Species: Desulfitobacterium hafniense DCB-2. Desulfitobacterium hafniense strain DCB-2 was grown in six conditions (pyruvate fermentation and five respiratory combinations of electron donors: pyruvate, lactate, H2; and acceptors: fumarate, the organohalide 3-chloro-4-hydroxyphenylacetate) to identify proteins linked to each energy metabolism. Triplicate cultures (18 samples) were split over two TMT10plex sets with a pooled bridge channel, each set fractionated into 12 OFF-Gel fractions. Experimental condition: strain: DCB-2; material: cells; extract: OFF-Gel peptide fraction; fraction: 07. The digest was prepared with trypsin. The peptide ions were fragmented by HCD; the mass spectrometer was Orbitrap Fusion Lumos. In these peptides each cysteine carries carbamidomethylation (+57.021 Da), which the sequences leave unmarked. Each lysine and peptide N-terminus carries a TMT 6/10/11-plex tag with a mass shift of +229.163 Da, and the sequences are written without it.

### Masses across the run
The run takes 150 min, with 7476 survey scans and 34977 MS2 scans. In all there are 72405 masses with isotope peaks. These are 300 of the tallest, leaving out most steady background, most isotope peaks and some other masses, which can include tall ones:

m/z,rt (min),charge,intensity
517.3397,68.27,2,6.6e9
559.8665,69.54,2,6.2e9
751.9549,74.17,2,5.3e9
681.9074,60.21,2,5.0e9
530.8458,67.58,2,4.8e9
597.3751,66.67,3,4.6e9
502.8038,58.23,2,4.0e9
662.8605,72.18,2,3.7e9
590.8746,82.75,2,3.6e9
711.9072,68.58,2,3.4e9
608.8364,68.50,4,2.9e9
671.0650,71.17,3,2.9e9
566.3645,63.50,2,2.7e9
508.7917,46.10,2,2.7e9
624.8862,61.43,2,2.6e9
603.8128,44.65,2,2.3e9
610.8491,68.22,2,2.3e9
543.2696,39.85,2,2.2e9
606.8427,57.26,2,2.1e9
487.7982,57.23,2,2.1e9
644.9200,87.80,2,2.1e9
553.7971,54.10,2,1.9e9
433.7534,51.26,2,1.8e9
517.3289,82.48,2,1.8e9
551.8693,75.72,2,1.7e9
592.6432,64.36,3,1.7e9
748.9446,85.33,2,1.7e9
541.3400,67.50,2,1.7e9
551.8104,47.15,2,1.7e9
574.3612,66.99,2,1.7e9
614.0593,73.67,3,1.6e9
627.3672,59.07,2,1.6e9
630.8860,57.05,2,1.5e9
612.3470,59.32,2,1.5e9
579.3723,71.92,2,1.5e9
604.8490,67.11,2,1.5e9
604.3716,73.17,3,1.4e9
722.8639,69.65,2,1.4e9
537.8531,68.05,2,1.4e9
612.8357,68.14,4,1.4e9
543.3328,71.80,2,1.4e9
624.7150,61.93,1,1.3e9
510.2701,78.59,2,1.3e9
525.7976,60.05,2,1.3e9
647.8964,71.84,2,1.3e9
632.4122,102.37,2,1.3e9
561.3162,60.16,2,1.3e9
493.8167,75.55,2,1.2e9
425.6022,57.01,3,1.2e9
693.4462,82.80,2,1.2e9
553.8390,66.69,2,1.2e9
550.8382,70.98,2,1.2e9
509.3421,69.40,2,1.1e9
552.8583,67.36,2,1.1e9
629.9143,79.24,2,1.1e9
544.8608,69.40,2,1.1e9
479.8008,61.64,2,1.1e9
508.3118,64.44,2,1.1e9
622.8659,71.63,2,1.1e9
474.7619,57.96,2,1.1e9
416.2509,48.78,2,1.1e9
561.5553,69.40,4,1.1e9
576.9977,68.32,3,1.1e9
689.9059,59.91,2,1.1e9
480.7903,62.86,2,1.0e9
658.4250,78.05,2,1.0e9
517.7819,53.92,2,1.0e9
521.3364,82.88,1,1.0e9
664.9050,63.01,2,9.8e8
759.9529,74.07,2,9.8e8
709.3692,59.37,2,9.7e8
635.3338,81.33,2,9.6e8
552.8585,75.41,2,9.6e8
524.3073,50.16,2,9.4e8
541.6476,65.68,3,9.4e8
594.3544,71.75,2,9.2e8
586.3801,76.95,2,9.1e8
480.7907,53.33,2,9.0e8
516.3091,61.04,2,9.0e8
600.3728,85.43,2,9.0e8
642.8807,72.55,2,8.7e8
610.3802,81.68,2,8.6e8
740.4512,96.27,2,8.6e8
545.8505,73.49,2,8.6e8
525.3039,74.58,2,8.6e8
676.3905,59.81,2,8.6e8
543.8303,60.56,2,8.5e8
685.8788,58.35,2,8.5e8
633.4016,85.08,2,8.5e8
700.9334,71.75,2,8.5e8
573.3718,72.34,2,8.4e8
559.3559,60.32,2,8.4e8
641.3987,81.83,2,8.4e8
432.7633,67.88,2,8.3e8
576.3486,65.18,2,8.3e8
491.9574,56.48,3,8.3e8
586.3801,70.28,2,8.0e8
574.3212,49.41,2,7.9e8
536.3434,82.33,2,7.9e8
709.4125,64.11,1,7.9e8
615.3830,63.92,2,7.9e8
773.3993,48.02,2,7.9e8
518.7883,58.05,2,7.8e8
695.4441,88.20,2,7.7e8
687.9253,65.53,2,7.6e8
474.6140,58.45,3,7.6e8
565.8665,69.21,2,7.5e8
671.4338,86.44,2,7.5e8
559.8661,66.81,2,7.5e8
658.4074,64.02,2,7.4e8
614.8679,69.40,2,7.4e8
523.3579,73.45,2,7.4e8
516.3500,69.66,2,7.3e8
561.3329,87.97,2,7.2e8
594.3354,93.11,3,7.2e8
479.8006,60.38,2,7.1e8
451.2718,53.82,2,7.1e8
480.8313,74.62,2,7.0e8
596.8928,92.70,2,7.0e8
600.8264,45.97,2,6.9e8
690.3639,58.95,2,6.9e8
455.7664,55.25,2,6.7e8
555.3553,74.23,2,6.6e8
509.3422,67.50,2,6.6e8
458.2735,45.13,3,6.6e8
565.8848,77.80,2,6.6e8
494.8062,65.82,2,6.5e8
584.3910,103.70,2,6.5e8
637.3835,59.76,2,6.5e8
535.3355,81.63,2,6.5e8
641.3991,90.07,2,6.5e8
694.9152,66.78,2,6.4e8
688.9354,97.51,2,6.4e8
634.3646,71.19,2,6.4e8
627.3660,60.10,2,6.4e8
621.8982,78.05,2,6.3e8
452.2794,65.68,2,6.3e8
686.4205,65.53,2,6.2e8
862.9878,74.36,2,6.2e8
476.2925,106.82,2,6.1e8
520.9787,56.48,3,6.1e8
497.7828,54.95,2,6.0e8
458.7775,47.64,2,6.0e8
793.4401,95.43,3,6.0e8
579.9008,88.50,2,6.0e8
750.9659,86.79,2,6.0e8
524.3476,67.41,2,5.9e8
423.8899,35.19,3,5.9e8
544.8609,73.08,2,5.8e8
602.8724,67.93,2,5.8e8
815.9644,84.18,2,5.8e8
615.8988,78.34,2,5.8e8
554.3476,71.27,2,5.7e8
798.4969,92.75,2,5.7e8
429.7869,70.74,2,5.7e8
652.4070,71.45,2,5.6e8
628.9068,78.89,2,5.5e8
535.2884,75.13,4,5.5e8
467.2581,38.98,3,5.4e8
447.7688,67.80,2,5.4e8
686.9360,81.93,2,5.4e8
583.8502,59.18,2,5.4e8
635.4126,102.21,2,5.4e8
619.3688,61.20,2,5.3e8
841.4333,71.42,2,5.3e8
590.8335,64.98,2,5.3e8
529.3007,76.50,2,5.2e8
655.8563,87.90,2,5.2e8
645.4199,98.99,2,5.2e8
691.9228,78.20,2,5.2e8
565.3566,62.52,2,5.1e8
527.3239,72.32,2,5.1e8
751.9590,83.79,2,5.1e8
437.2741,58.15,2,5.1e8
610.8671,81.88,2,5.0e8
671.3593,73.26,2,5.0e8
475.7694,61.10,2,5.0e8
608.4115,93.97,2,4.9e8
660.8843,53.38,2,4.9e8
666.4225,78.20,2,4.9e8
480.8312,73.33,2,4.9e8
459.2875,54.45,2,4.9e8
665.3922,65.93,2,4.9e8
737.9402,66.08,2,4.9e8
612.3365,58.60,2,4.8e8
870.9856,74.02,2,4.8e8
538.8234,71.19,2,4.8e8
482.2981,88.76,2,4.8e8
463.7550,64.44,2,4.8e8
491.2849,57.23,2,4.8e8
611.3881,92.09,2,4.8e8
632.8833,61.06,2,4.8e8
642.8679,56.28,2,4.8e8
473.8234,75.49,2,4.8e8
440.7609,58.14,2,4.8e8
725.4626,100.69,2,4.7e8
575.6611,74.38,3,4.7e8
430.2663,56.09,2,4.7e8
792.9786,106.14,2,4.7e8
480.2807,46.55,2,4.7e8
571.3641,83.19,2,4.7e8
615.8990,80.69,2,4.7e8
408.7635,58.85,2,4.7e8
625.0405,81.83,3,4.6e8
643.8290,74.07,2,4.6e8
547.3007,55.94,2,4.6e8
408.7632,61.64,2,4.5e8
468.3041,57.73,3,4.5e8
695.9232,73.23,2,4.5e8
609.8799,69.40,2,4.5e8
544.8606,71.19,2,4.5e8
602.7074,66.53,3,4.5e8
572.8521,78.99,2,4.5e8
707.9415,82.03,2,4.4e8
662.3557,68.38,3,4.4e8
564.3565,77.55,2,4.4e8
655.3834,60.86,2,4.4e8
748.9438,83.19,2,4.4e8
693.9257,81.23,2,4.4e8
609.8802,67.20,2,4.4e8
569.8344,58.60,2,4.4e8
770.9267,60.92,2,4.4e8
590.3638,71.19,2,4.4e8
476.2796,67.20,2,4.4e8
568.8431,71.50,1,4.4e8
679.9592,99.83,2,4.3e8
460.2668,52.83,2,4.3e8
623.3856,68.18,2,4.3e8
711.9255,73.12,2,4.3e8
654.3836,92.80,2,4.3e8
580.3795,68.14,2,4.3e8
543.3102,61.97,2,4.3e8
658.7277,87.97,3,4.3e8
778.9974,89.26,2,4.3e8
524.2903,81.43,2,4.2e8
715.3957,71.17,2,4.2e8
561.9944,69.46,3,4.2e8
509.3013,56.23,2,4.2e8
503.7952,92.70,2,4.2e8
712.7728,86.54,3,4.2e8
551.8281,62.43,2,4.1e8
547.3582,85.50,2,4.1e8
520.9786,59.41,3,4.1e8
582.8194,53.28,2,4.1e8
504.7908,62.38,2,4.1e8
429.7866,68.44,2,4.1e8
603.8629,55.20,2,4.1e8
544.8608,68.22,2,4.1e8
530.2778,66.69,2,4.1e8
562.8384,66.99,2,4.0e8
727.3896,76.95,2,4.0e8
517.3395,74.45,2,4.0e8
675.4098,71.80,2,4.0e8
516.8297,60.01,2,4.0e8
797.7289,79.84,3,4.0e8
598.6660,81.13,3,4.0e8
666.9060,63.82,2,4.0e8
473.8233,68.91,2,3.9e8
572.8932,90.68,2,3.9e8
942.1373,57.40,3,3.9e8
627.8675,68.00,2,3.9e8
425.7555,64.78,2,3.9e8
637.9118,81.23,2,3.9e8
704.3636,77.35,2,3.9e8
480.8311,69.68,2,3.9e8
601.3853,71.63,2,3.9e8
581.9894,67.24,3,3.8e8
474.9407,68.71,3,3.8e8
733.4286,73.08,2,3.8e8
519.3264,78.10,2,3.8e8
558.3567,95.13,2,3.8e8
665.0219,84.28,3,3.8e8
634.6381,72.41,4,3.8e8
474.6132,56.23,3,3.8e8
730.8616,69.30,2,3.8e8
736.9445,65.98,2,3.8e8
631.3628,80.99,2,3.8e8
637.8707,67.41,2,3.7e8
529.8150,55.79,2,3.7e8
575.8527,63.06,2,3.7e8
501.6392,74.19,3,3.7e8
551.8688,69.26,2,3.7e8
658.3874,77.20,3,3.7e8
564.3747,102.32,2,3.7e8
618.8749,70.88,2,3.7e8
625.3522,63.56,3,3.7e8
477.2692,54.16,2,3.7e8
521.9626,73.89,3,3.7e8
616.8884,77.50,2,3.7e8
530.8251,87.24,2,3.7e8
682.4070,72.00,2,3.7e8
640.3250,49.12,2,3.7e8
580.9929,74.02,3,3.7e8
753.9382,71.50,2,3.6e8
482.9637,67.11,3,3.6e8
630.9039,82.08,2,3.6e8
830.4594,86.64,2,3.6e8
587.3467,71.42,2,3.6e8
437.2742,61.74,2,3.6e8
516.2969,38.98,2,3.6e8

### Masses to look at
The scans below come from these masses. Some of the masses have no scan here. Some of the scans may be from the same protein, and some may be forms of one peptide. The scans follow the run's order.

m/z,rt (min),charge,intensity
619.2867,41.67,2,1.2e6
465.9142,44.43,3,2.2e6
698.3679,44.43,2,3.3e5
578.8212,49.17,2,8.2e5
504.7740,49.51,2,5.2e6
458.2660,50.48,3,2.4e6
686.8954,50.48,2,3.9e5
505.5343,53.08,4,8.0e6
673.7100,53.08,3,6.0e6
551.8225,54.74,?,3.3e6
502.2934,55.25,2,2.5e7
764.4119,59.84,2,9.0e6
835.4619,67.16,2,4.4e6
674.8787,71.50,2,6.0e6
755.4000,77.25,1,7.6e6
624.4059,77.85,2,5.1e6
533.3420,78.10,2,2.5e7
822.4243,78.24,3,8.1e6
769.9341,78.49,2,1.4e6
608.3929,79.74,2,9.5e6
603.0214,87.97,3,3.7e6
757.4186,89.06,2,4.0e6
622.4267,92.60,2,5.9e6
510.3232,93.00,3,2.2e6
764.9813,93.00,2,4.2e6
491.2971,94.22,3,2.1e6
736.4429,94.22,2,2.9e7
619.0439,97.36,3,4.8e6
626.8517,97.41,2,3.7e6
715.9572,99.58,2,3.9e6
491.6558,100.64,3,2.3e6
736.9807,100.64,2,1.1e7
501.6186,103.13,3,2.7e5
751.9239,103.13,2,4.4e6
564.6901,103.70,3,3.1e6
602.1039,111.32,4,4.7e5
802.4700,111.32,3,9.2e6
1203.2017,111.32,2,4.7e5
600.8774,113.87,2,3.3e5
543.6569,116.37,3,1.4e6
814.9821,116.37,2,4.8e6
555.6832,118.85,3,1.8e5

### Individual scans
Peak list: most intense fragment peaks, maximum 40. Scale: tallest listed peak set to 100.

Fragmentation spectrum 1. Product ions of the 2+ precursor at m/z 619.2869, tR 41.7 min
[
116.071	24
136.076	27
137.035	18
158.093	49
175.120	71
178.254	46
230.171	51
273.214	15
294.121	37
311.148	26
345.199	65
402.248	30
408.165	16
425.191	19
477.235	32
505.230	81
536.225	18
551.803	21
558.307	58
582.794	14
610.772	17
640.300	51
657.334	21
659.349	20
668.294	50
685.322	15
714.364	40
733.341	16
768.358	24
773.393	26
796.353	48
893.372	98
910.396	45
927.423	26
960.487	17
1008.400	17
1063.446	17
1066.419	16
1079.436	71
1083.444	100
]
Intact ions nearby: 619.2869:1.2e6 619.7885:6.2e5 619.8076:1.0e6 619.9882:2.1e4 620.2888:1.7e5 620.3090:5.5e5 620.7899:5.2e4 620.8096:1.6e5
Interpretation: DCYQNH[Oxidation]R (very likely)
Interpreted peaks:
ion	m/z
y6	893.372
b2	505.230
y1	175.120
b1	345.199
a3	640.300
whole tag	230.171
b3	668.294
y1-NH3	158.093
b4	796.353
b5	910.396
a2	477.235
imm Y	136.076
y2-NH3	311.148
a4	768.358
y3-NH3	425.191
b6	1063.446
prec-NH3^2	610.772
y5	733.341

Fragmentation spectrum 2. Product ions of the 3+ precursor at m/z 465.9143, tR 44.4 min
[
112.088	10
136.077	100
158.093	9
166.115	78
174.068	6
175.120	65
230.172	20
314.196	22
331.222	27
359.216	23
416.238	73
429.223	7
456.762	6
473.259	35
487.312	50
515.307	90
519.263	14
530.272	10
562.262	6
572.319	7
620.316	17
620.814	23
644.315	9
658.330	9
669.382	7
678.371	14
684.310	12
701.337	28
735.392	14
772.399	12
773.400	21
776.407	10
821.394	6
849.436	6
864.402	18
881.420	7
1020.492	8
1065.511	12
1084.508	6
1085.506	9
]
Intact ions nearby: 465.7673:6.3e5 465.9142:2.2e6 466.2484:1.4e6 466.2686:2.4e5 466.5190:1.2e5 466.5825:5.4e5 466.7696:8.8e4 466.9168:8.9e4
Interpretation: EGVYGNTDRR (near certain)
Interpreted peaks:
ion	m/z
imm Y	136.077
b3	515.307
y2^2	166.115
b2	416.238
y1	175.120
a3	487.312
y6-NH3	701.337
y2	331.222
b1	359.216
y2-NH3	314.196
whole tag	230.172
y7-NH3	864.402
b5	735.392
y9^2	519.263
b4	678.371
b8	1065.511
imm R-NH3	112.088
y4-NH3	530.272
y5-NH3	644.315
y1-NH3	158.093
y9-NH3	1020.492
y7	881.420
y3-NH3	429.223
b6	849.436

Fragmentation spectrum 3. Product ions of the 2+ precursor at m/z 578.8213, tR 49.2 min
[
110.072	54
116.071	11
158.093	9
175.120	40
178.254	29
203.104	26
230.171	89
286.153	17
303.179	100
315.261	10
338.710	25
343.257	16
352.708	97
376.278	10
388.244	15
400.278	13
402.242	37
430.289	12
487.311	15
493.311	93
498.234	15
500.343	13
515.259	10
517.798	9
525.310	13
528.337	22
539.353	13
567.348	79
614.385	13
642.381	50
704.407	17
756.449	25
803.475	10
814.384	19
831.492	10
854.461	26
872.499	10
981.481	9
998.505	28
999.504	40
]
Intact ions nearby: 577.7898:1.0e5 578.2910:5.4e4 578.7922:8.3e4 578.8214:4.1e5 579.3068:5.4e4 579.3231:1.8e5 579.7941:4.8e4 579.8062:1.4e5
Interpretation: LGQNPN[Deamidated]QR (near certain)
Interpreted peaks:
ion	m/z
y2	303.179
whole tag	230.171
b4	642.381
y1	175.120
b6	854.461
b3	528.337
y7	814.384
y2-NH3	286.153
b1	343.257
y4-NH3	498.234
a4	614.385
b2	400.278
a3	500.343
y4	515.259
a1	315.261
y1-NH3	158.093

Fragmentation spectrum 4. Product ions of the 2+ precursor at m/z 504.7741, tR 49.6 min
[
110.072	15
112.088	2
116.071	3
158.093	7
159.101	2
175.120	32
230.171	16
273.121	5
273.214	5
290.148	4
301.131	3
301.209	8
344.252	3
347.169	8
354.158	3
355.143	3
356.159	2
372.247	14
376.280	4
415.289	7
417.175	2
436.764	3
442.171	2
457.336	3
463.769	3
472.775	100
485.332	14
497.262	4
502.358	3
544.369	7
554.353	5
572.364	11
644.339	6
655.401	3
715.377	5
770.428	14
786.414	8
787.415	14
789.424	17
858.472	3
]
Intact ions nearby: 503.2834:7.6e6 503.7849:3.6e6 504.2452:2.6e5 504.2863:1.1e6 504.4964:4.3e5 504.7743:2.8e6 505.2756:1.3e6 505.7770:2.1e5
Interpretation: AALSM[Oxidation]DR (near certain)
Interpreted peaks:
ion	m/z
prec-CH4SO^2	472.775
y1	175.120
whole tag	230.171
b2	372.247
b6-CH4SO	770.428
b3	485.332
b4	572.364
b1	301.209
y1-NH3	158.093
a4	544.369
y6-CH4SO	644.339
a1	273.214
y2-NH3	273.121
b4-H2O	554.353
y2	290.148
b5-CH4SO	655.401
a3	457.336
a2	344.252
imm R-NH3	112.088

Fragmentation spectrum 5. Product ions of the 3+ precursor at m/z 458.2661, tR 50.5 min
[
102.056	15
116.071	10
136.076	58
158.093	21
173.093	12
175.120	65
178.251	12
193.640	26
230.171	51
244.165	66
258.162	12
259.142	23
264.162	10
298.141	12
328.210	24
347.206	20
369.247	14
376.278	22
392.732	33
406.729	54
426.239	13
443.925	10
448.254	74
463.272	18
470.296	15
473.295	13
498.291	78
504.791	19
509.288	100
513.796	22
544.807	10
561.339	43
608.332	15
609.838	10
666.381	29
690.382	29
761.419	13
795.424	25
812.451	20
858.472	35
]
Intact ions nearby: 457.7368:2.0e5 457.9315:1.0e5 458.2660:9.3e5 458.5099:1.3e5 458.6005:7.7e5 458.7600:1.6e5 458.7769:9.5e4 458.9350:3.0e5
Interpretation: REPAEITATR (near certain)
Interpreted peaks:
ion	m/z
b2-NH3	498.291
y4	448.254
y1	175.120
b5^2	406.729
whole tag	230.171
y5	561.339
y8	858.472
b4-NH3	666.381
y6	690.382
b1^2	193.640
b5-NH3	795.424
y2-NH3	259.142
b7^2	513.796
y1-NH3	158.093
y3	347.206
b5	812.451
b7-H2O^2	504.791
b6^2	463.272
imm E	102.056
y7	761.419
b2^2	258.162
int(EPA)	298.141
int(TA)	173.093

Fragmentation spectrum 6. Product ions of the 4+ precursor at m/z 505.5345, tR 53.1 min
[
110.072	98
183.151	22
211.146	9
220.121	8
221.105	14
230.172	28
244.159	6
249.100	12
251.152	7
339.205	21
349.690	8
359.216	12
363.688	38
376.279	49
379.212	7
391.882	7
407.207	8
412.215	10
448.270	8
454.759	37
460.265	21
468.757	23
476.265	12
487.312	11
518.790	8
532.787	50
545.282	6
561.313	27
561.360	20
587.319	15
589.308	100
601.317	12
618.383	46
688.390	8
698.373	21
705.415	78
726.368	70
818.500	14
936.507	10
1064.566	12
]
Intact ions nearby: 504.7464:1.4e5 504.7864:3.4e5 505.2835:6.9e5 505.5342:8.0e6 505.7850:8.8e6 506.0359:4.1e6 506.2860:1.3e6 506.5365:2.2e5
Interpretation: ETEHPIQHLSGGQK (near certain)
Interpreted peaks:
ion	m/z
b3	589.308
imm H	110.072
y5	705.415
b4	726.368
b7^2	532.787
y1	376.279
y4	618.383
b4^2	363.688
whole tag	230.172
a3	561.313
b6^2	468.757
int(PI-CO)	183.151
a4	698.373
int(PIQ)	339.205
b2	460.265
y3	561.360
y6	818.500
b8^2	601.317
b7	1064.566
b1	359.216
int(HPIQ)	476.265
y2-NH3	487.312
b6	936.507
b5^2	412.215
int(PI)	211.146
y5-NH3	688.390
int(IQH)	379.212
int(HL)	251.152
y2-NH3^2	244.159

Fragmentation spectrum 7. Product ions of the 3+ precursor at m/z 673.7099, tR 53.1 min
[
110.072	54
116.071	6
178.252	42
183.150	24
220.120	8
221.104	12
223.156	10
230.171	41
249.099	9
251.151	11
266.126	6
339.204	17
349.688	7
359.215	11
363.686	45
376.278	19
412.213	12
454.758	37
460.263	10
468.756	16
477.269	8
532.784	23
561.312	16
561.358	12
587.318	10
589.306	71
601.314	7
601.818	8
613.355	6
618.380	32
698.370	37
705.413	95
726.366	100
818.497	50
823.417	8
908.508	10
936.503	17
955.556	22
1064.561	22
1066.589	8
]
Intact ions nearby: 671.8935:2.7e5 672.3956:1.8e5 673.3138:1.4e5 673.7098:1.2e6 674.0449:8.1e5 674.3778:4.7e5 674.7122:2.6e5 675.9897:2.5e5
The same neutral mass as scan 6, in a different charge state and at about the same time. The peaks in common include scan 6's b7, b7^2, b8^2, y1, y3, y4, y5 and y6.
Interpretation: ETEHPIQHLSGGQK (near certain)
Interpreted peaks:
ion	m/z
b4	726.366
y5	705.413
b3	589.306
imm H	110.072
y6	818.497
b4^2	363.686
whole tag	230.171
a4	698.370
y4	618.380
b7^2	532.784
y7	955.556
b7	1064.561
y1	376.278
int(PIQ)	339.204
b6	936.503
a3	561.312
b6^2	468.756
b5^2	412.213
y3	561.358
int(HL)	251.151
b1	359.215
b2	460.263
int(HL-CO)	223.156
a6	908.508
b5	823.417
b8^2 isotope	601.818
y8-NH3	1066.589
b8^2	601.314
int(QH)	266.126

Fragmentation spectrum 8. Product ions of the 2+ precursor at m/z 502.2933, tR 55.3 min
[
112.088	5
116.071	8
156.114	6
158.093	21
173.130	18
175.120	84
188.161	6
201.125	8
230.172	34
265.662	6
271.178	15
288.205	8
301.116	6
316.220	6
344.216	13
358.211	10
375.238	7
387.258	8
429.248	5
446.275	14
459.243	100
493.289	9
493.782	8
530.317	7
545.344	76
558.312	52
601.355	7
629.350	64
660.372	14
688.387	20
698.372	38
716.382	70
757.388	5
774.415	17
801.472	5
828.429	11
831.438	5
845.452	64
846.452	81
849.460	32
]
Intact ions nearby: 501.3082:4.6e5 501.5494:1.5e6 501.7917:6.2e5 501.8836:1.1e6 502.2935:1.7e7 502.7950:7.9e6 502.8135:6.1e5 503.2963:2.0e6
Interpretation: NDVASIR (near certain)
Interpreted peaks:
ion	m/z
b2	459.243
y1	175.120
y5	545.344
b5	716.382
b4	629.350
b3	558.312
b5-H2O	698.372
whole tag	230.172
y1-NH3	158.093
a5	688.387
int(SI-CO)	173.130
y2-NH3	271.178
y6	660.372
y4	446.275
b1	344.216
y3-NH3	358.211
prec-H2O^2	493.289
int(SI)	201.125
y2	288.205
prec-NH3^2	493.782
a3	530.317
a4	601.355
y3	375.238
a1	316.220
y4-NH3	429.248
imm R-NH3	112.088

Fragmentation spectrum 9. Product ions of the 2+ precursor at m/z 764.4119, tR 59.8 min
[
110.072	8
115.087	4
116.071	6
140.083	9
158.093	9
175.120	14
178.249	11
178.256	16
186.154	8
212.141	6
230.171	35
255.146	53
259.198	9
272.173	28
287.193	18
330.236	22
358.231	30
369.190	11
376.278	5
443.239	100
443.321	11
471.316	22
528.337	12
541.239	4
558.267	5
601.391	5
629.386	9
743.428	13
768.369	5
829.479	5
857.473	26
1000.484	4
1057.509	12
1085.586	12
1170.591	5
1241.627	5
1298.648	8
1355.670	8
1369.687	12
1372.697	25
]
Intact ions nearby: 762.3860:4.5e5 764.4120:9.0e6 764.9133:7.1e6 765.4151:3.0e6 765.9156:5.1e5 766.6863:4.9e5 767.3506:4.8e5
Interpretation: GAIGTNNIDGNPR (near certain)
Interpreted peaks:
ion	m/z
y4	443.239
y2-NH3	255.146
whole tag	230.171
b2	358.231
y2	272.173
b7	857.473
b3	471.316
a2	330.236
b1	287.193
y1	175.120
b6	743.428
b4	528.337
b9	1085.586
y10	1057.509
y3-NH3	369.190
a3	443.321
a1	259.198
y1-NH3	158.093
b5	629.386
y7-NH3	768.369
a5	601.391
y5	558.267
y12	1241.627
y11	1170.591
a7	829.479
y5-NH3	541.239
y9	1000.484

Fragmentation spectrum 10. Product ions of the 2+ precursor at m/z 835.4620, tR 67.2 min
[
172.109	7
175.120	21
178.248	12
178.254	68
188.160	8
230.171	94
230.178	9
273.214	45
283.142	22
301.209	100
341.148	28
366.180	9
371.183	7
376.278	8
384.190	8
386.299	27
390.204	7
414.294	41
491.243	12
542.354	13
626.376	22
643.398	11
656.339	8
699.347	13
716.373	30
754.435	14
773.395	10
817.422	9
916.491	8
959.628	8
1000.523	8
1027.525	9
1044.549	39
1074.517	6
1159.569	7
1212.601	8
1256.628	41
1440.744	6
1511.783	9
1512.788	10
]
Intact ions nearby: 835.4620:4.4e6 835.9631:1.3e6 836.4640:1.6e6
Interpretation: ALPDQVTPGQTSAR (near certain)
Interpreted peaks:
ion	m/z
b1	301.209
whole tag	230.171
a1	273.214
y12	1256.628
b2	414.294
y10	1044.549
y7	716.373
int(PDQ)	341.148
a2	386.299
b4	626.376
int(PGQ)	283.142
y1	175.120
b5	754.435
y7-NH3	699.347
y8	817.422
y10-NH3	1027.525
int(TPGQ)	384.190
y9	916.491
y11	1159.569

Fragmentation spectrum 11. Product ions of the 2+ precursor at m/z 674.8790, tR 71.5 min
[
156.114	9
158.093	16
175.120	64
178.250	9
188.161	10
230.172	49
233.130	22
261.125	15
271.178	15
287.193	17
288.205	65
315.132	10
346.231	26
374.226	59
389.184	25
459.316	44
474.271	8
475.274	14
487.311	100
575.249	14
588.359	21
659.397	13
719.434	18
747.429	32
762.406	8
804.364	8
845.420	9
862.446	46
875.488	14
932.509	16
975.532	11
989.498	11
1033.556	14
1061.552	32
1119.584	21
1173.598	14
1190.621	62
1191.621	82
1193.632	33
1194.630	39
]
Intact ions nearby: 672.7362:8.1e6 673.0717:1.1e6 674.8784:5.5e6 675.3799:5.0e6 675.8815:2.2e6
Interpretation: GSLPYQGEIR (near certain)
Interpreted peaks:
ion	m/z
b3	487.311
y2	288.205
y1	175.120
b2	374.226
whole tag	230.172
y7	862.446
a3	459.316
b8	1061.552
b5	747.429
a2	346.231
int(PYQ)	389.184
int(PY-CO)	233.130
a5	719.434
b1	287.193
y1-NH3	158.093
b7	932.509
y2-NH3	271.178
int(PY)	261.125
b6	875.488
int(PYQGE)	575.249
a8	1033.556
y8	975.532
int(QGE)	315.132
y7-NH3	845.420
y4	474.271

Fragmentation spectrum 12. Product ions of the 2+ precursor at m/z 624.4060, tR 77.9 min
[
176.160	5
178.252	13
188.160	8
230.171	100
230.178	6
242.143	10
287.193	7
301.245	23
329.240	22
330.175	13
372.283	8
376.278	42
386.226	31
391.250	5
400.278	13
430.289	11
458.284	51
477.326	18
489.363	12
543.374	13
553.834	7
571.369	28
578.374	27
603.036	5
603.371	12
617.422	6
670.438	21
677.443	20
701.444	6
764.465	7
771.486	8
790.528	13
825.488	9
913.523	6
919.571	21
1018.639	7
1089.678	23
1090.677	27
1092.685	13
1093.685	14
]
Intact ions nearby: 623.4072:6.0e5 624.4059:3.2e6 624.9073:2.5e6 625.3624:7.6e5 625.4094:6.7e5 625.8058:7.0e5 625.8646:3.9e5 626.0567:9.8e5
Interpretation: VEIVTTK (near certain)
Interpreted peaks:
ion	m/z
whole tag	230.171
b2	458.284
y1	376.278
b3	571.369
y3	578.374
a1	301.245
b1	329.240
b4	670.438
y6	919.571
y4	677.443
y2	477.326
y5	790.528
a3	543.374
a2	430.289
b5	771.486

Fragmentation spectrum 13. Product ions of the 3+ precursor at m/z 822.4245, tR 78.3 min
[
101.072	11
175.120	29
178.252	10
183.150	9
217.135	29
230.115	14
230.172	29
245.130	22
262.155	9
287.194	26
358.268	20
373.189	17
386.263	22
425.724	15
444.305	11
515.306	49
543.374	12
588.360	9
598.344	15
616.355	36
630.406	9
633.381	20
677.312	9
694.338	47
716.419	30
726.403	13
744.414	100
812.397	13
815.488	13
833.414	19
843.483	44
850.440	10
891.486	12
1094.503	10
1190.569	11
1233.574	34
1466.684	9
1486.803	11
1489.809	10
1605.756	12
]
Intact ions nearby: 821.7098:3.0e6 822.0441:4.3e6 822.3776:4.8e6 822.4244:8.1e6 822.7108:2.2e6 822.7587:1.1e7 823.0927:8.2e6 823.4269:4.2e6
Interpretation: GVETQVPFQPTSDRPVYCR (near certain)
Interpreted peaks:
ion	m/z
b5	744.414
b3	515.306
y5	694.338
b6	843.483
b4	616.355
y10-NH3	1233.574
a5	716.419
int(PF-CO)	217.135
whole tag	230.172
y1	175.120
b1	287.194
b2	386.263
int(PF)	245.130
a2	358.268
y6-NH3	833.414
int(PFQ)	373.189
y6^2	425.724
b4-H2O	598.344
int(TQ)	230.115
a6	815.488
b5-H2O	726.403
y13-NH3	1605.756
imm Q	101.072
y6	850.440
y5-NH3	677.312
a4	588.360

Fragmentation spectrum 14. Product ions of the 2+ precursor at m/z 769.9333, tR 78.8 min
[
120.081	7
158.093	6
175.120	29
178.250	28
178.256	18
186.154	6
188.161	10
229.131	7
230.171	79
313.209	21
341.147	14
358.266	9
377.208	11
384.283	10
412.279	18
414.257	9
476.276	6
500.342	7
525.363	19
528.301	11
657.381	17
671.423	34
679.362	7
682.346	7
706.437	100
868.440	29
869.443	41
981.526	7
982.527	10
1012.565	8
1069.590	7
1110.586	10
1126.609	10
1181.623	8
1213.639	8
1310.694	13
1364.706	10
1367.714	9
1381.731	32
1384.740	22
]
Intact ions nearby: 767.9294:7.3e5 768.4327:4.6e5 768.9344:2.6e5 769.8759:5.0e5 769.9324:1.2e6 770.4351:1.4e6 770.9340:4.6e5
Interpretation: PSGGPGADIQALAR (very likely)
Interpreted peaks:
ion	m/z
whole tag	230.171
y6	671.423
y1	175.120
b8	868.440
b4	528.301
b2	414.257
b9	981.526
y2-NH3	229.131
y1-NH3	158.093

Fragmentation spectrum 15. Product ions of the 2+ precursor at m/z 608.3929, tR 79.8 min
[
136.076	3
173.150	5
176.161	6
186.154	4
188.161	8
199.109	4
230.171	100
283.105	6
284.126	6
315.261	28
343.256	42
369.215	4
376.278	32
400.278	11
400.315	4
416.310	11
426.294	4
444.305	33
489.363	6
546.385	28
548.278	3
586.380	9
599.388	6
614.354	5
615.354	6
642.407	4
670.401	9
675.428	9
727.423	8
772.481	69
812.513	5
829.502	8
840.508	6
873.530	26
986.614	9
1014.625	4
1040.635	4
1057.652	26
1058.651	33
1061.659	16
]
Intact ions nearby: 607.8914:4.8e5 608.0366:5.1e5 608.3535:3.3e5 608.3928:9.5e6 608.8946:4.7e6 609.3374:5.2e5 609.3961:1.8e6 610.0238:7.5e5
Interpretation: LTPEGLK (near certain)
Interpreted peaks:
ion	m/z
whole tag	230.171
y5	772.481
b1	343.256
b2	444.305
y1	376.278
a1	315.261
y3	546.385
y6	873.530
a2	416.310
y4	675.428
b4	670.401
b5	727.423
prec-H2O^2	599.388
b6	840.508
y2	489.363
int(PEG)	284.126
a6	812.513
b2-H2O	426.294
int(TP)	199.109
a4	642.407

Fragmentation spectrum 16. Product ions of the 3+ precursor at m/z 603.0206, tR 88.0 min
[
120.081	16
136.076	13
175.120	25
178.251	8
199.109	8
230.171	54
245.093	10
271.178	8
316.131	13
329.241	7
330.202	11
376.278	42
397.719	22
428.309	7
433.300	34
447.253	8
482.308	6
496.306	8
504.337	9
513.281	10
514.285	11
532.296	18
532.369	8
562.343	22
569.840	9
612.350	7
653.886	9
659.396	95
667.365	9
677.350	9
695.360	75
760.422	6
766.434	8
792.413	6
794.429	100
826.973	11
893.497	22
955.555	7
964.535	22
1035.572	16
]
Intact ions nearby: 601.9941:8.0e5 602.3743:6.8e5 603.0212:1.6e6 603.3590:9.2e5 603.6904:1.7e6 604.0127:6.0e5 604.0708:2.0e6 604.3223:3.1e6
Interpretation: GASSYVVAAIPEGK (near certain)
Interpreted peaks:
ion	m/z
b6	794.429
y4	659.396
b5	695.360
whole tag	230.171
y1	376.278
y2	433.300
y3	562.343
b8	964.535
b7	893.497
b4	532.296
b9	1035.572
imm Y	136.076
y4^2	330.202
b4-H2O	514.285
a5	667.365
b5-H2O	677.350
a6	766.434

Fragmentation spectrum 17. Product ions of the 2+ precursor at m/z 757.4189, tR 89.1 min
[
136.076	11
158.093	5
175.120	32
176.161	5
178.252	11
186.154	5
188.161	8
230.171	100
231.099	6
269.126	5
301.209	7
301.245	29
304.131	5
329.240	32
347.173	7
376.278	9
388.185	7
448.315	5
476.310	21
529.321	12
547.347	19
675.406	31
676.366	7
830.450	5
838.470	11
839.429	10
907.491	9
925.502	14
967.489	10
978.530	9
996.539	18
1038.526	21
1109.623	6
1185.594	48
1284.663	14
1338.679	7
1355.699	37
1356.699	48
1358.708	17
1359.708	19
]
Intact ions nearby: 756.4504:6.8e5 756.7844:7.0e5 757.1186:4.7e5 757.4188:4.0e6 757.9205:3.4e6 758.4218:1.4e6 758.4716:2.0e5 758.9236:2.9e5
Interpretation: VFAQYSALTER (near certain)
Interpreted peaks:
ion	m/z
whole tag	230.171
y10	1185.594
y1	175.120
b1	329.240
b4	675.406
a1	301.245
b2	476.310
y9	1038.526
b3	547.347
b7	996.539
b6	925.502
imm Y	136.076
b5	838.470
y7	839.429
y8	967.489
b6-H2O	907.491
b7-H2O	978.530
int(FAQ)	347.173
y6	676.366
y3-NH3	388.185
b8	1109.623
int(TE)	231.099
a2	448.315
y1-NH3	158.093

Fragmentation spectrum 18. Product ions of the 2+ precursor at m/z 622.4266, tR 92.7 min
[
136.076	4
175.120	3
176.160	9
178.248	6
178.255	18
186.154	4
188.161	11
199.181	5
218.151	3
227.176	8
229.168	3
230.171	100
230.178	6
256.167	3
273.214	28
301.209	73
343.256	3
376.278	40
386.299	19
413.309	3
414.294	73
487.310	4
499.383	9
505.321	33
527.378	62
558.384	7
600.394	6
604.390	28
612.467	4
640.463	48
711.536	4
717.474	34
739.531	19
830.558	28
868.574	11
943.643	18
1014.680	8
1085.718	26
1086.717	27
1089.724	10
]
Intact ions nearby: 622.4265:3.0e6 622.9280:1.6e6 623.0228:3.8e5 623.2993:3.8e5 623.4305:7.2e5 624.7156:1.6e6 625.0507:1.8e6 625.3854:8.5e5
Interpretation: AIILVEK (near certain)
Interpreted peaks:
ion	m/z
whole tag	230.171
b1	301.209
b2	414.294
b3	527.378
b4	640.463
y1	376.278
y4	717.474
y2	505.321
y3	604.390
a1	273.214
y5	830.558
a2	386.299
b5	739.531
y6	943.643
b6	868.574
a3	499.383
int(II)	227.176
int(II-CO)	199.181
a4	612.467
a5	711.536
y2-H2O	487.310

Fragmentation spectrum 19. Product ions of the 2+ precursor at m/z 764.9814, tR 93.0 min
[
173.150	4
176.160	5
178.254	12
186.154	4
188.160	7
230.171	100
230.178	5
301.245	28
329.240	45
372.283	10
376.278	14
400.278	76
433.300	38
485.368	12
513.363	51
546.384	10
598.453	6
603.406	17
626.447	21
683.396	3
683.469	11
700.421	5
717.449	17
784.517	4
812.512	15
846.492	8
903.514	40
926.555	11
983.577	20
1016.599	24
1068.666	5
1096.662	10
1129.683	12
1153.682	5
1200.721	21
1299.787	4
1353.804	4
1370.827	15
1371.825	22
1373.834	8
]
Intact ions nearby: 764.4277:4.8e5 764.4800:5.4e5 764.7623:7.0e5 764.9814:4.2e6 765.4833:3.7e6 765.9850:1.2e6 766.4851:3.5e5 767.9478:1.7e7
Interpretation: VALLGENGIGK (near certain)
Interpreted peaks:
ion	m/z
whole tag	230.171
b2	400.278
b3	513.363
b1	329.240
y7	903.514
y2	433.300
a1	301.245
y8	1016.599
y10	1200.721
b4	626.447
b8	983.577
y5	717.449
y4	603.406
b6	812.512
y1	376.278
y9	1129.683
a3	485.368
b7	926.555
b5	683.469
a2	372.283
b9	1096.662
y3	546.384
y6	846.492
a4	598.453
y5-NH3	700.421
a9	1068.666
b10	1153.682
a6	784.517

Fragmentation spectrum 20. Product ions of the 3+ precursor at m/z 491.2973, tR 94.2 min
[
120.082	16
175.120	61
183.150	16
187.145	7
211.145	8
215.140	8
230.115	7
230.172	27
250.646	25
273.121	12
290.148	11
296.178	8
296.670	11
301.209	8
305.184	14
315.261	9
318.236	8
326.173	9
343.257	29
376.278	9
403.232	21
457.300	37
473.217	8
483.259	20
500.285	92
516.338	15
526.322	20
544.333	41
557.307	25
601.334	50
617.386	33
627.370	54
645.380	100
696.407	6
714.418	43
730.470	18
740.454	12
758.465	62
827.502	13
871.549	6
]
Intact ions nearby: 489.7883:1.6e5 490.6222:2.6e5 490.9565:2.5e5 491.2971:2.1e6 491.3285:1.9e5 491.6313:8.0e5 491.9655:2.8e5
Interpretation: LNSTLITPLDR (near certain)
Interpreted peaks:
ion	m/z
b4	645.380
y4	500.285
b5	758.465
y1	175.120
b4-H2O	627.370
y5	601.334
y6	714.418
b3	544.333
b2	457.300
a4	617.386
b1	343.257
whole tag	230.172
y4^2	250.646
y3	403.232
y4-NH3	483.259
b3-H2O	526.322
a5	730.470
int(PL-CO)	183.150
a3	516.338
y7	827.502
b5-H2O	740.454
y2-NH3	273.121
y2	290.148
int(PLD)	326.173
a1	315.261
int(PL)	211.145
int(TL)	215.140
int(TL-CO)	187.145
b6	871.549
y6-H2O	696.407

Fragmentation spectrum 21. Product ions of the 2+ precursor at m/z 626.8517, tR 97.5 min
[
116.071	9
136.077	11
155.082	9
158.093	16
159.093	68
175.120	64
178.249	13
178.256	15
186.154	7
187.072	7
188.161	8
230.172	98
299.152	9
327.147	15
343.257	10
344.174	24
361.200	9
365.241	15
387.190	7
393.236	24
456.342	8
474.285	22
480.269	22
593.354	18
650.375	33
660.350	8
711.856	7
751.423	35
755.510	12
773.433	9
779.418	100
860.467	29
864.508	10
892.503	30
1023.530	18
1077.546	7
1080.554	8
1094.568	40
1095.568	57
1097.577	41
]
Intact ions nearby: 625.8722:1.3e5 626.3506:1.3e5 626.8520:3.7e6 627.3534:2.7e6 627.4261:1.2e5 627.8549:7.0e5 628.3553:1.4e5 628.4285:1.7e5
Interpretation: YSLGELWR (near certain)
Interpreted peaks:
ion	m/z
b5	779.418
whole tag	230.172
imm W	159.093
y1	175.120
a5	751.423
b4	650.375
b6	892.503
y7	860.467
y2-NH3	344.174
b1	393.236
y3	474.285
b2	480.269
b3	593.354
y1-NH3	158.093
a1	365.241
imm Y	136.077
a6	864.508
y6	773.433
y2	361.200
y5	660.350
int(GE)	187.072
int(SLGE)	387.190

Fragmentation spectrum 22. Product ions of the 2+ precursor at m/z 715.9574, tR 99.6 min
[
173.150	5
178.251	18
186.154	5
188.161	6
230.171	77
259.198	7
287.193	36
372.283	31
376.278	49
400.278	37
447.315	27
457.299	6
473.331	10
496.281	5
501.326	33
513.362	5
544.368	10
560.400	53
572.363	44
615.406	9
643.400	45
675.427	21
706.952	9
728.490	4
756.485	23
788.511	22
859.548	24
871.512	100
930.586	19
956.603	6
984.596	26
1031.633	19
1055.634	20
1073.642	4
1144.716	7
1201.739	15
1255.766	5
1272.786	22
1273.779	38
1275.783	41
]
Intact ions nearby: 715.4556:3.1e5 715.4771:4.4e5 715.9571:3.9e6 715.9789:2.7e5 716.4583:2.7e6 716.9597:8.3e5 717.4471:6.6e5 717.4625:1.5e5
Interpretation: GLTAALDLAK (near certain)
Interpreted peaks:
ion	m/z
b7	871.512
whole tag	230.171
y3	560.400
y1	376.278
b5	643.400
b4	572.363
b2	400.278
b1	287.193
b3	501.326
a2	372.283
y2	447.315
b8	984.596
y6	859.548
b6	756.485
y5	788.511
y4	675.427
b9	1055.634
y7	930.586
y8	1031.633
a4	544.368
a3	473.331
prec-H2O^2	706.952
a5	615.406
a1	259.198
y9	1144.716
a8	956.603
a6	728.490

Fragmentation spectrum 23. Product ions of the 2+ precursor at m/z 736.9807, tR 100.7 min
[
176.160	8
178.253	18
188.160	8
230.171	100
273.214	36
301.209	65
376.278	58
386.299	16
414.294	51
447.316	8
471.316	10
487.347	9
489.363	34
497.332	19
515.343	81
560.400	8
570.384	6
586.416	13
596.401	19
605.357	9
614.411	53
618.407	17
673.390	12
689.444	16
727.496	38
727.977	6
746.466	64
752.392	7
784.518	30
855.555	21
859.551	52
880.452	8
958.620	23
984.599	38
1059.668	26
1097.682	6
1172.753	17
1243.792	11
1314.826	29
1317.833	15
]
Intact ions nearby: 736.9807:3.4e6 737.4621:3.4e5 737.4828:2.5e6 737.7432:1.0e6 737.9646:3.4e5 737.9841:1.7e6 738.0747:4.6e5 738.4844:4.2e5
Interpretation: ALTVLGAEIK (near certain)
Interpreted peaks:
ion	m/z
whole tag	230.171
b3	515.343
b1	301.209
y5	746.466
y1	376.278
b4	614.411
y6	859.551
b2	414.294
b5	727.496
b8	984.599
a1	273.214
y2	489.363
b6	784.518
y8	1059.668
y7	958.620
b7	855.555
b4-H2O	596.401
b3-H2O	497.332
y9	1172.753
y3	618.407
y4	689.444
a2	386.299
a4	586.416
a3	487.347
prec-H2O^2	727.977
b9	1097.682

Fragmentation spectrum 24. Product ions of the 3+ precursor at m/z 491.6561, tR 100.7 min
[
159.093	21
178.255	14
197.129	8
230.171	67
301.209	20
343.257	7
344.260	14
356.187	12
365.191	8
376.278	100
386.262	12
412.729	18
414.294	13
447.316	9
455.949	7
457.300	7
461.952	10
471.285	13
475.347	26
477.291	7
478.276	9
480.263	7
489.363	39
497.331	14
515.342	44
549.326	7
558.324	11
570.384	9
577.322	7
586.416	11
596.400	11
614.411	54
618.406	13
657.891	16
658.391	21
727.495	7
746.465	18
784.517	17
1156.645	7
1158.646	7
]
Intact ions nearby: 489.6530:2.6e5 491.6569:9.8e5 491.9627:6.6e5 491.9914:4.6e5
The same neutral mass as scan 23, at another charge and at about the same time. Recurring here: that scan's b3, b4, b5, b6, y1, y2, y3 and y5.
Interpretation: ALTVLGAEIK (near certain)
Interpreted peaks:
ion	m/z
y1	376.278
whole tag	230.171
b4	614.411
b3	515.342
y2	489.363
b1	301.209
y5	746.465
b6	784.517
b3-H2O	497.331
y3	618.406
b2	414.294
a4	586.416
b4-H2O	596.400
b5	727.495

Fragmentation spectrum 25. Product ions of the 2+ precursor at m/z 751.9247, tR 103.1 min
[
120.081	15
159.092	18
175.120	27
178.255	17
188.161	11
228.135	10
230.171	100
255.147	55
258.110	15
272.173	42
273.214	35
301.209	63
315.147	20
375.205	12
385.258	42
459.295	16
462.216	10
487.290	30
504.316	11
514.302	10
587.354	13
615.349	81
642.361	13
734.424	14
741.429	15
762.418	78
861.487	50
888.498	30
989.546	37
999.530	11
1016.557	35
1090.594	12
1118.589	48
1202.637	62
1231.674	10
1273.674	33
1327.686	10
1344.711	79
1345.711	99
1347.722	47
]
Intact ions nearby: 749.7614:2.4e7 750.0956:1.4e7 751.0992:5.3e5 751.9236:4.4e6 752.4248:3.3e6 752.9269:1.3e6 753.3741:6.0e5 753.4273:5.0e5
Interpretation: AWQFVQELPR (near certain)
Interpreted peaks:
ion	m/z
whole tag	230.171
b3	615.349
b4	762.418
b1	301.209
y9	1202.637
y2-NH3	255.147
b5	861.487
b7	1118.589
y2	272.173
y3	385.258
b6	989.546
a1	273.214
y8	1016.557
y7	888.498
b2	487.290
y1	175.120
int(WQ)	315.147
imm W	159.092
a2	459.295
int(QE)	258.110
y6	741.429
imm F	120.081
a4	734.424
a3	587.354
y5	642.361
int(QFV)	375.205
a7	1090.594
y8-NH3	999.530
b8	1231.674
int(VQ)	228.135
int(WQF)	462.216
y4	514.302

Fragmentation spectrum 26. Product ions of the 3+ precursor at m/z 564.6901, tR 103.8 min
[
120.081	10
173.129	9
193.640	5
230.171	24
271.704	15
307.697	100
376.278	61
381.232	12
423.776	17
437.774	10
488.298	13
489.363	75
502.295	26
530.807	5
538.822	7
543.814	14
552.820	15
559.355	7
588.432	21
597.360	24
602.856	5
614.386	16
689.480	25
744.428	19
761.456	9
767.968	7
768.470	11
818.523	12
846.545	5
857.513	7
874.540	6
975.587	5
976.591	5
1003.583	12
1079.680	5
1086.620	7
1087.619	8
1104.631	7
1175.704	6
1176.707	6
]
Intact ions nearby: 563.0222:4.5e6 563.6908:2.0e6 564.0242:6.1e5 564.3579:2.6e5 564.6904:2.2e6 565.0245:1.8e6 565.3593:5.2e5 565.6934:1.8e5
Interpretation: RLDFLETVIK (near certain)
Interpreted peaks:
ion	m/z
b3^2	307.697
y2	489.363
y1	376.278
b6^2	502.295
y4	689.480
y8^2	597.360
whole tag	230.171
y3	588.432
b4-NH3	744.428
b3	614.386
b7^2	552.820
b7-H2O^2	543.814
b4^2	381.232
y5	818.523
b6	1003.583
b5^2	437.774
imm F	120.081
b4	761.456
b7-H2O isotope	1087.619
b5-NH3	857.513
b7	1104.631
b7-H2O	1086.620
y8-H2O isotope	1176.707
y8-H2O	1175.704
b5	874.540
a6 isotope	976.591
b1^2	193.640
a6	975.587
a5	846.545

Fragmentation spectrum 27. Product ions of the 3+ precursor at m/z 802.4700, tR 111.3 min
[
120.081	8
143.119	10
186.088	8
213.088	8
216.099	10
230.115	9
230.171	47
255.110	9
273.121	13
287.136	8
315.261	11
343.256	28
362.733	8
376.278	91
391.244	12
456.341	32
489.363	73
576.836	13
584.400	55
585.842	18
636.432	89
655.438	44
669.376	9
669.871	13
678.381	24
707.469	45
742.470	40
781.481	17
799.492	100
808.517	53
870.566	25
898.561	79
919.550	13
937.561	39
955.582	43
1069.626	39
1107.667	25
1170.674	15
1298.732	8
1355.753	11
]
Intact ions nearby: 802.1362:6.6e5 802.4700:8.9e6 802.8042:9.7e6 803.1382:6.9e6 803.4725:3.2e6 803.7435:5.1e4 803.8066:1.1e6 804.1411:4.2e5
Interpretation: ILQASGVGNTQGLETAFLK (near certain)
Interpreted peaks:
ion	m/z
b6	799.492
y1	376.278
y3	636.432
b7	898.561
y2	489.363
b3	584.400
y5	808.517
whole tag	230.171
y4	707.469
b4	655.438
b8	955.582
b5	742.470
y6	937.561
b9	1069.626
b2	456.341
b1	343.256
a7	870.566
y8	1107.667
b6-H2O	781.481
b10	1170.674
y6-H2O	919.550
int(GNT)	273.121
a1	315.261
b12	1355.753
int(NT)	216.099
int(GNT-H2O)	255.110
int(TQ)	230.115
int(QAS)	287.136
b11	1298.732
imm F	120.081
int(QG)	186.088

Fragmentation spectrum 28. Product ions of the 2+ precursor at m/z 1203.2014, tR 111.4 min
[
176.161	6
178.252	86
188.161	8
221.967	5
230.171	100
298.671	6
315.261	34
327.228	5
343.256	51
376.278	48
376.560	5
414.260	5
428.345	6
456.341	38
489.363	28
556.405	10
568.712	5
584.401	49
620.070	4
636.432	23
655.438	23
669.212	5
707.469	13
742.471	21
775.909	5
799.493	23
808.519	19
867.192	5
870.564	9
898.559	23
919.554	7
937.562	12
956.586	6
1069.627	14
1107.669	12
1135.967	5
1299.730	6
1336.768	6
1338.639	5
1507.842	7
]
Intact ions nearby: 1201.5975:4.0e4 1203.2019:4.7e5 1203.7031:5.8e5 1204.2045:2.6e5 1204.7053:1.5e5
Same neutral mass as scan 27, at another charge and at about the same time. The peaks in common include that scan's b9, y1, y2, y3, y4, y5, y6 and y8.
Interpretation: ILQASGVGNTQGLETAFLK (near certain)
Interpreted peaks:
ion	m/z
whole tag	230.171
b1	343.256
b3	584.401
y1	376.278
b2	456.341
a1	315.261
y2	489.363
b4	655.438
y3	636.432
b6	799.493
b7	898.559
b5	742.471
y5	808.519
b9	1069.627
y4	707.469
y8	1107.669
y6	937.562
a3	556.405
a7	870.564
y6-H2O	919.554
y12	1507.842
y10	1336.768
a2	428.345

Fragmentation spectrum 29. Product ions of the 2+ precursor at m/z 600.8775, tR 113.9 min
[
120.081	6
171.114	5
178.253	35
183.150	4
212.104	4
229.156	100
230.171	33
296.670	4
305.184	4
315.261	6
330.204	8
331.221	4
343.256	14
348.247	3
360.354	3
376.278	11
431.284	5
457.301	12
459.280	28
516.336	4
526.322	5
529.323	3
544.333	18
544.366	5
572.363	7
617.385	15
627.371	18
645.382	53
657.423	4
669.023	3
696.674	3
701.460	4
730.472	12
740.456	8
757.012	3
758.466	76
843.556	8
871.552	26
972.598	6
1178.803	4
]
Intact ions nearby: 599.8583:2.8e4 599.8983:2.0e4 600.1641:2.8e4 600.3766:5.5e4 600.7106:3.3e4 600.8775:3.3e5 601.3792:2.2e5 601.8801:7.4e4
Against scan 20, the neutral mass is about 271.13 Da lighter. The peaks in common include scan 20's b1, b2, b3, b4, b5 and b6. Moved by the same mass: scan 20's y4 to 229.156 (y2 here), y5 to 330.204 (y3 here).
Interpretation: LNSTLITPL (near certain)
Interpreted peaks:
ion	m/z
y2	229.156
b5	758.466
b4	645.382
whole tag	230.171
b6	871.552
b4-H2O	627.371
b3	544.333
a4	617.385
b1	343.256
b2	457.301
a5	730.472
y3	330.204
a6	843.556
b5-H2O	740.456
b7	972.598
a1	315.261
b3-H2O	526.322
y6	657.423
a3	516.336

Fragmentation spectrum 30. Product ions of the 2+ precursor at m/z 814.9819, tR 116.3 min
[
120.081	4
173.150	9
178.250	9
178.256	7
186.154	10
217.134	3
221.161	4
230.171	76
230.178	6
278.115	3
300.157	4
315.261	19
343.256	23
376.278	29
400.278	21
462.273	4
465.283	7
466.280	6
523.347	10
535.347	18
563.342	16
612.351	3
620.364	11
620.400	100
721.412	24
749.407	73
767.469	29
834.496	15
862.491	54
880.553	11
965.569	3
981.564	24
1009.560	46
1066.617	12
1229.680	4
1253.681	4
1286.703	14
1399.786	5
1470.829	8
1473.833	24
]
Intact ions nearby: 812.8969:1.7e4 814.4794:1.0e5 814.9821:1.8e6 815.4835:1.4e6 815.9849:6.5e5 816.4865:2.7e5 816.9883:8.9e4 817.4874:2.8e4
Interpretation: LGYGELFPFK (near certain)
Interpreted peaks:
ion	m/z
y3	620.400
whole tag	230.171
b5	749.407
b6	862.491
b7	1009.560
y4	767.469
y1	376.278
a5	721.412
a7	981.564
b1	343.256
b2	400.278
a1	315.261
a3	535.347
b3	563.342
a6	834.496
y9	1286.703
y7	1066.617
b4	620.364
y5	880.553
y2	523.347
imm F	120.081
b9	1253.681
int(GEL)	300.157
y8	1229.680
int(GYG)	278.115

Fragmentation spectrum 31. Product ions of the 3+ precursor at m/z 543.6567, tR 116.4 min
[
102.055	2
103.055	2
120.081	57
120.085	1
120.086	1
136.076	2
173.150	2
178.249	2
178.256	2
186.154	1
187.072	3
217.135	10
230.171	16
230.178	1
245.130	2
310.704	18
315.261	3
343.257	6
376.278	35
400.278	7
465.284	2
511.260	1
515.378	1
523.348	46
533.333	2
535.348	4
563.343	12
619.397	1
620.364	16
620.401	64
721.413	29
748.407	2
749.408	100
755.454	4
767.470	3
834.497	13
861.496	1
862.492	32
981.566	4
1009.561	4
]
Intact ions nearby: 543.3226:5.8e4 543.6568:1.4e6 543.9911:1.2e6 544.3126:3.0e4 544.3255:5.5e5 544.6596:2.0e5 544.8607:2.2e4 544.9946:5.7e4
The same neutral mass as scan 30, in a different charge state and at about the same time. Recurring here: scan 30's b4, b5, b6, b7, y1, y2, y3 and y4.
Interpretation: LGYGELFPFK (near certain)
Interpreted peaks:
ion	m/z
b5	749.408
y3	620.401
imm F	120.081
y2	523.348
y1	376.278
b6	862.492
a5	721.413
y3^2	310.704
whole tag	230.171
b4	620.364
a6	834.497
b3	563.343
int(FP-CO)	217.135
b2	400.278
b1	343.257
a3	535.348
a7	981.566
b7	1009.561
int(GE)	187.072
y4	767.470
a1	315.261
int(FP)	245.130
imm E	102.055
imm Y	136.076

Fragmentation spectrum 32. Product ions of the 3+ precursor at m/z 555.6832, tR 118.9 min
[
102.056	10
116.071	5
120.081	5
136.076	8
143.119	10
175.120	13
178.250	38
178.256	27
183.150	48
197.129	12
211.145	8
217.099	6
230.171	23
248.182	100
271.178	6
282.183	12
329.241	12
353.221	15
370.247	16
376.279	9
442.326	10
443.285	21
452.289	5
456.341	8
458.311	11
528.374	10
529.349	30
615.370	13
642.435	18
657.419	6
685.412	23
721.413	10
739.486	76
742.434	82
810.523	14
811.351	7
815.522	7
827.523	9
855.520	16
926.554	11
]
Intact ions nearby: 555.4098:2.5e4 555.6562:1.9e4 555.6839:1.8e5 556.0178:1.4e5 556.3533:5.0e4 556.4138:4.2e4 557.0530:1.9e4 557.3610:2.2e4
Interpretation: VNLEGIAPLAAVIR (near certain)
Interpreted peaks:
ion	m/z
b5	742.434
y7	739.486
int(PL-CO)	183.150
y5	529.349
b4	685.412
whole tag	230.171
b2	443.285
y6	642.435
b6	855.520
y7^2	370.247
int(APLA)	353.221
y8	810.523
y1	175.120
int(IAP)	282.183
b1	329.241
b7	926.554
y4	458.311
a3	528.374
imm E	102.056
a6	827.523
int(PL)	211.145
y2-NH3	271.178
a4	657.419
int(PLAAV)	452.289

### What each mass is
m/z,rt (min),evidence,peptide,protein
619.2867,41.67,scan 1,DCYQNH[Oxidation]R,Uncharacterized protein (B8FYZ6)
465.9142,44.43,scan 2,EGVYGNTDRR,napA
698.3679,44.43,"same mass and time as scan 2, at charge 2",EGVYGNTDRR,napA
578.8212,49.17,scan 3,LGQNPN[Deamidated]QR,DUF4317 family protein (B8FUA8)
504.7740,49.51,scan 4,AALSM[Oxidation]DR,FAD dependent oxidoreductase (B8G1B5)
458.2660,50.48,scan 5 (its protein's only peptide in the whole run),REPAEITATR,DUF3786 domain-containing protein (B8G1B1) (rests on one peptide)
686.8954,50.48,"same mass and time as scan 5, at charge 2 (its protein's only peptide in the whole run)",REPAEITATR,DUF3786 domain-containing protein (B8G1B1) (rests on one peptide)
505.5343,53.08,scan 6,ETEHPIQHLSGGQK,ABC transporter related (B8FU84)
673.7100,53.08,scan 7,ETEHPIQHLSGGQK,ABC transporter related (B8FU84)
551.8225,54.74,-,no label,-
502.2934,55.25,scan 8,NDVASIR,DUF4317 family protein (B8FUA8)
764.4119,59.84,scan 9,GAIGTNNIDGNPR,napA
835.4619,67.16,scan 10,ALPDQVTPGQTSAR,Uncharacterized protein (B8FV76)
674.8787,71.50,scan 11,GSLPYQGEIR,ABC transporter related (B8FU84)
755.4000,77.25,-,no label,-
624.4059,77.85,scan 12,VEIVTTK,Uncharacterized protein (B8FV76)
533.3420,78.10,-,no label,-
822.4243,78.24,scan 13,GVETQVPFQPTSDRPVYCR,Uncharacterized protein (B8FYZ6)
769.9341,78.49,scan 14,PSGGPGADIQALAR,cheB
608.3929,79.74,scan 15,LTPEGLK,ABC transporter related (B8FU84)
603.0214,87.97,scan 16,GASSYVVAAIPEGK,Nitroreductase (B8FVA8)
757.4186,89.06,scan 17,VFAQYSALTER,ABC transporter related (B8FU84)
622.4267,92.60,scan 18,AIILVEK,rsmG
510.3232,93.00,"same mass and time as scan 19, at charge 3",VALLGENGIGK,ABC transporter related (B8FU84)
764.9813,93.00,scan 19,VALLGENGIGK,ABC transporter related (B8FU84)
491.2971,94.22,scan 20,LNSTLITPLDR,Phosphate transport regulator (B8FVG2)
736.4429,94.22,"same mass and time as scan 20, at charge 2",LNSTLITPLDR,Phosphate transport regulator (B8FVG2)
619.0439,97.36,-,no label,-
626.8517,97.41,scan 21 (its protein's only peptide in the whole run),YSLGELWR,SMC domain protein (B8FY67) (rests on one peptide)
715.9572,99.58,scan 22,GLTAALDLAK,FAD dependent oxidoreductase (B8G1B5)
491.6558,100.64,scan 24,ALTVLGAEIK,rsmG
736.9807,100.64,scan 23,ALTVLGAEIK,rsmG
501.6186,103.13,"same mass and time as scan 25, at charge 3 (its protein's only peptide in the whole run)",AWQFVQELPR,Phosphoglycerate mutase (B8FYT9) (rests on one peptide)
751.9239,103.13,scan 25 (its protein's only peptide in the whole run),AWQFVQELPR,Phosphoglycerate mutase (B8FYT9) (rests on one peptide)
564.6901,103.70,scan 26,RLDFLETVIK,rsmG
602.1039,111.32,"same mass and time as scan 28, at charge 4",ILQASGVGNTQGLETAFLK,DUF4317 family protein (B8FUA8)
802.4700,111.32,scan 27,ILQASGVGNTQGLETAFLK,DUF4317 family protein (B8FUA8)
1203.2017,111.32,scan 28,ILQASGVGNTQGLETAFLK,DUF4317 family protein (B8FUA8)
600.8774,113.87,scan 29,LNSTLITPL,Phosphate transport regulator (B8FVG2)
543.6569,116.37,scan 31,LGYGELFPFK,napA
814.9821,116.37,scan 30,LGYGELFPFK,napA
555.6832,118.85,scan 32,VNLEGIAPLAAVIR,FAD dependent oxidoreductase (B8G1B5)

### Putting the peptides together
- Scans 1 and 13: 2 peptides of Uncharacterized protein (Dhaf_4753, B8FYZ6). These scans cover residues 69-94 of its 97 residues.
- Scans 2, 9, 30 and 31: 3 peptides of Nitrate reductase (napA, B8G227). These scans cover residues 167-179, 507-516 and 544-553 of its 758 residues.
- Scans 3, 8, 27 and 28: 3 peptides of DUF4317 family protein (Dhaf_2494, B8FUA8). These scans cover residues 4-10, 82-89 and 296-314 of its 387 residues.
- Scans 4, 22 and 32: 3 peptides of FAD dependent oxidoreductase (Dhaf_3145, B8G1B5). These scans cover residues 124-133, 253-259 and 282-295 of its 769 residues.
- Scans 6, 7, 11, 15, 17 and 19: 5 peptides of ABC transporter related (Dhaf_2470, B8FU84). These scans cover residues 114-124, 149-162, 347-357, 366-375 and 503-509 of its 620 residues.
- Scans 10 and 12: 2 peptides of Uncharacterized protein (Dhaf_2558, B8FV76). These scans cover residues 316-329 and 625-631 of its 640 residues.
- Scans 18, 23, 24 and 26: 3 peptides of Ribosomal RNA small subunit methyltransferase G (rsmG, Q24MA0). These scans cover residues 106-115, 188-197 and 212-218 of its 239 residues.
- Scans 20 and 29: 2 peptides of Phosphate transport regulator (Dhaf_4359, B8FVG2). These scans cover residues 64-74 of its 208 residues.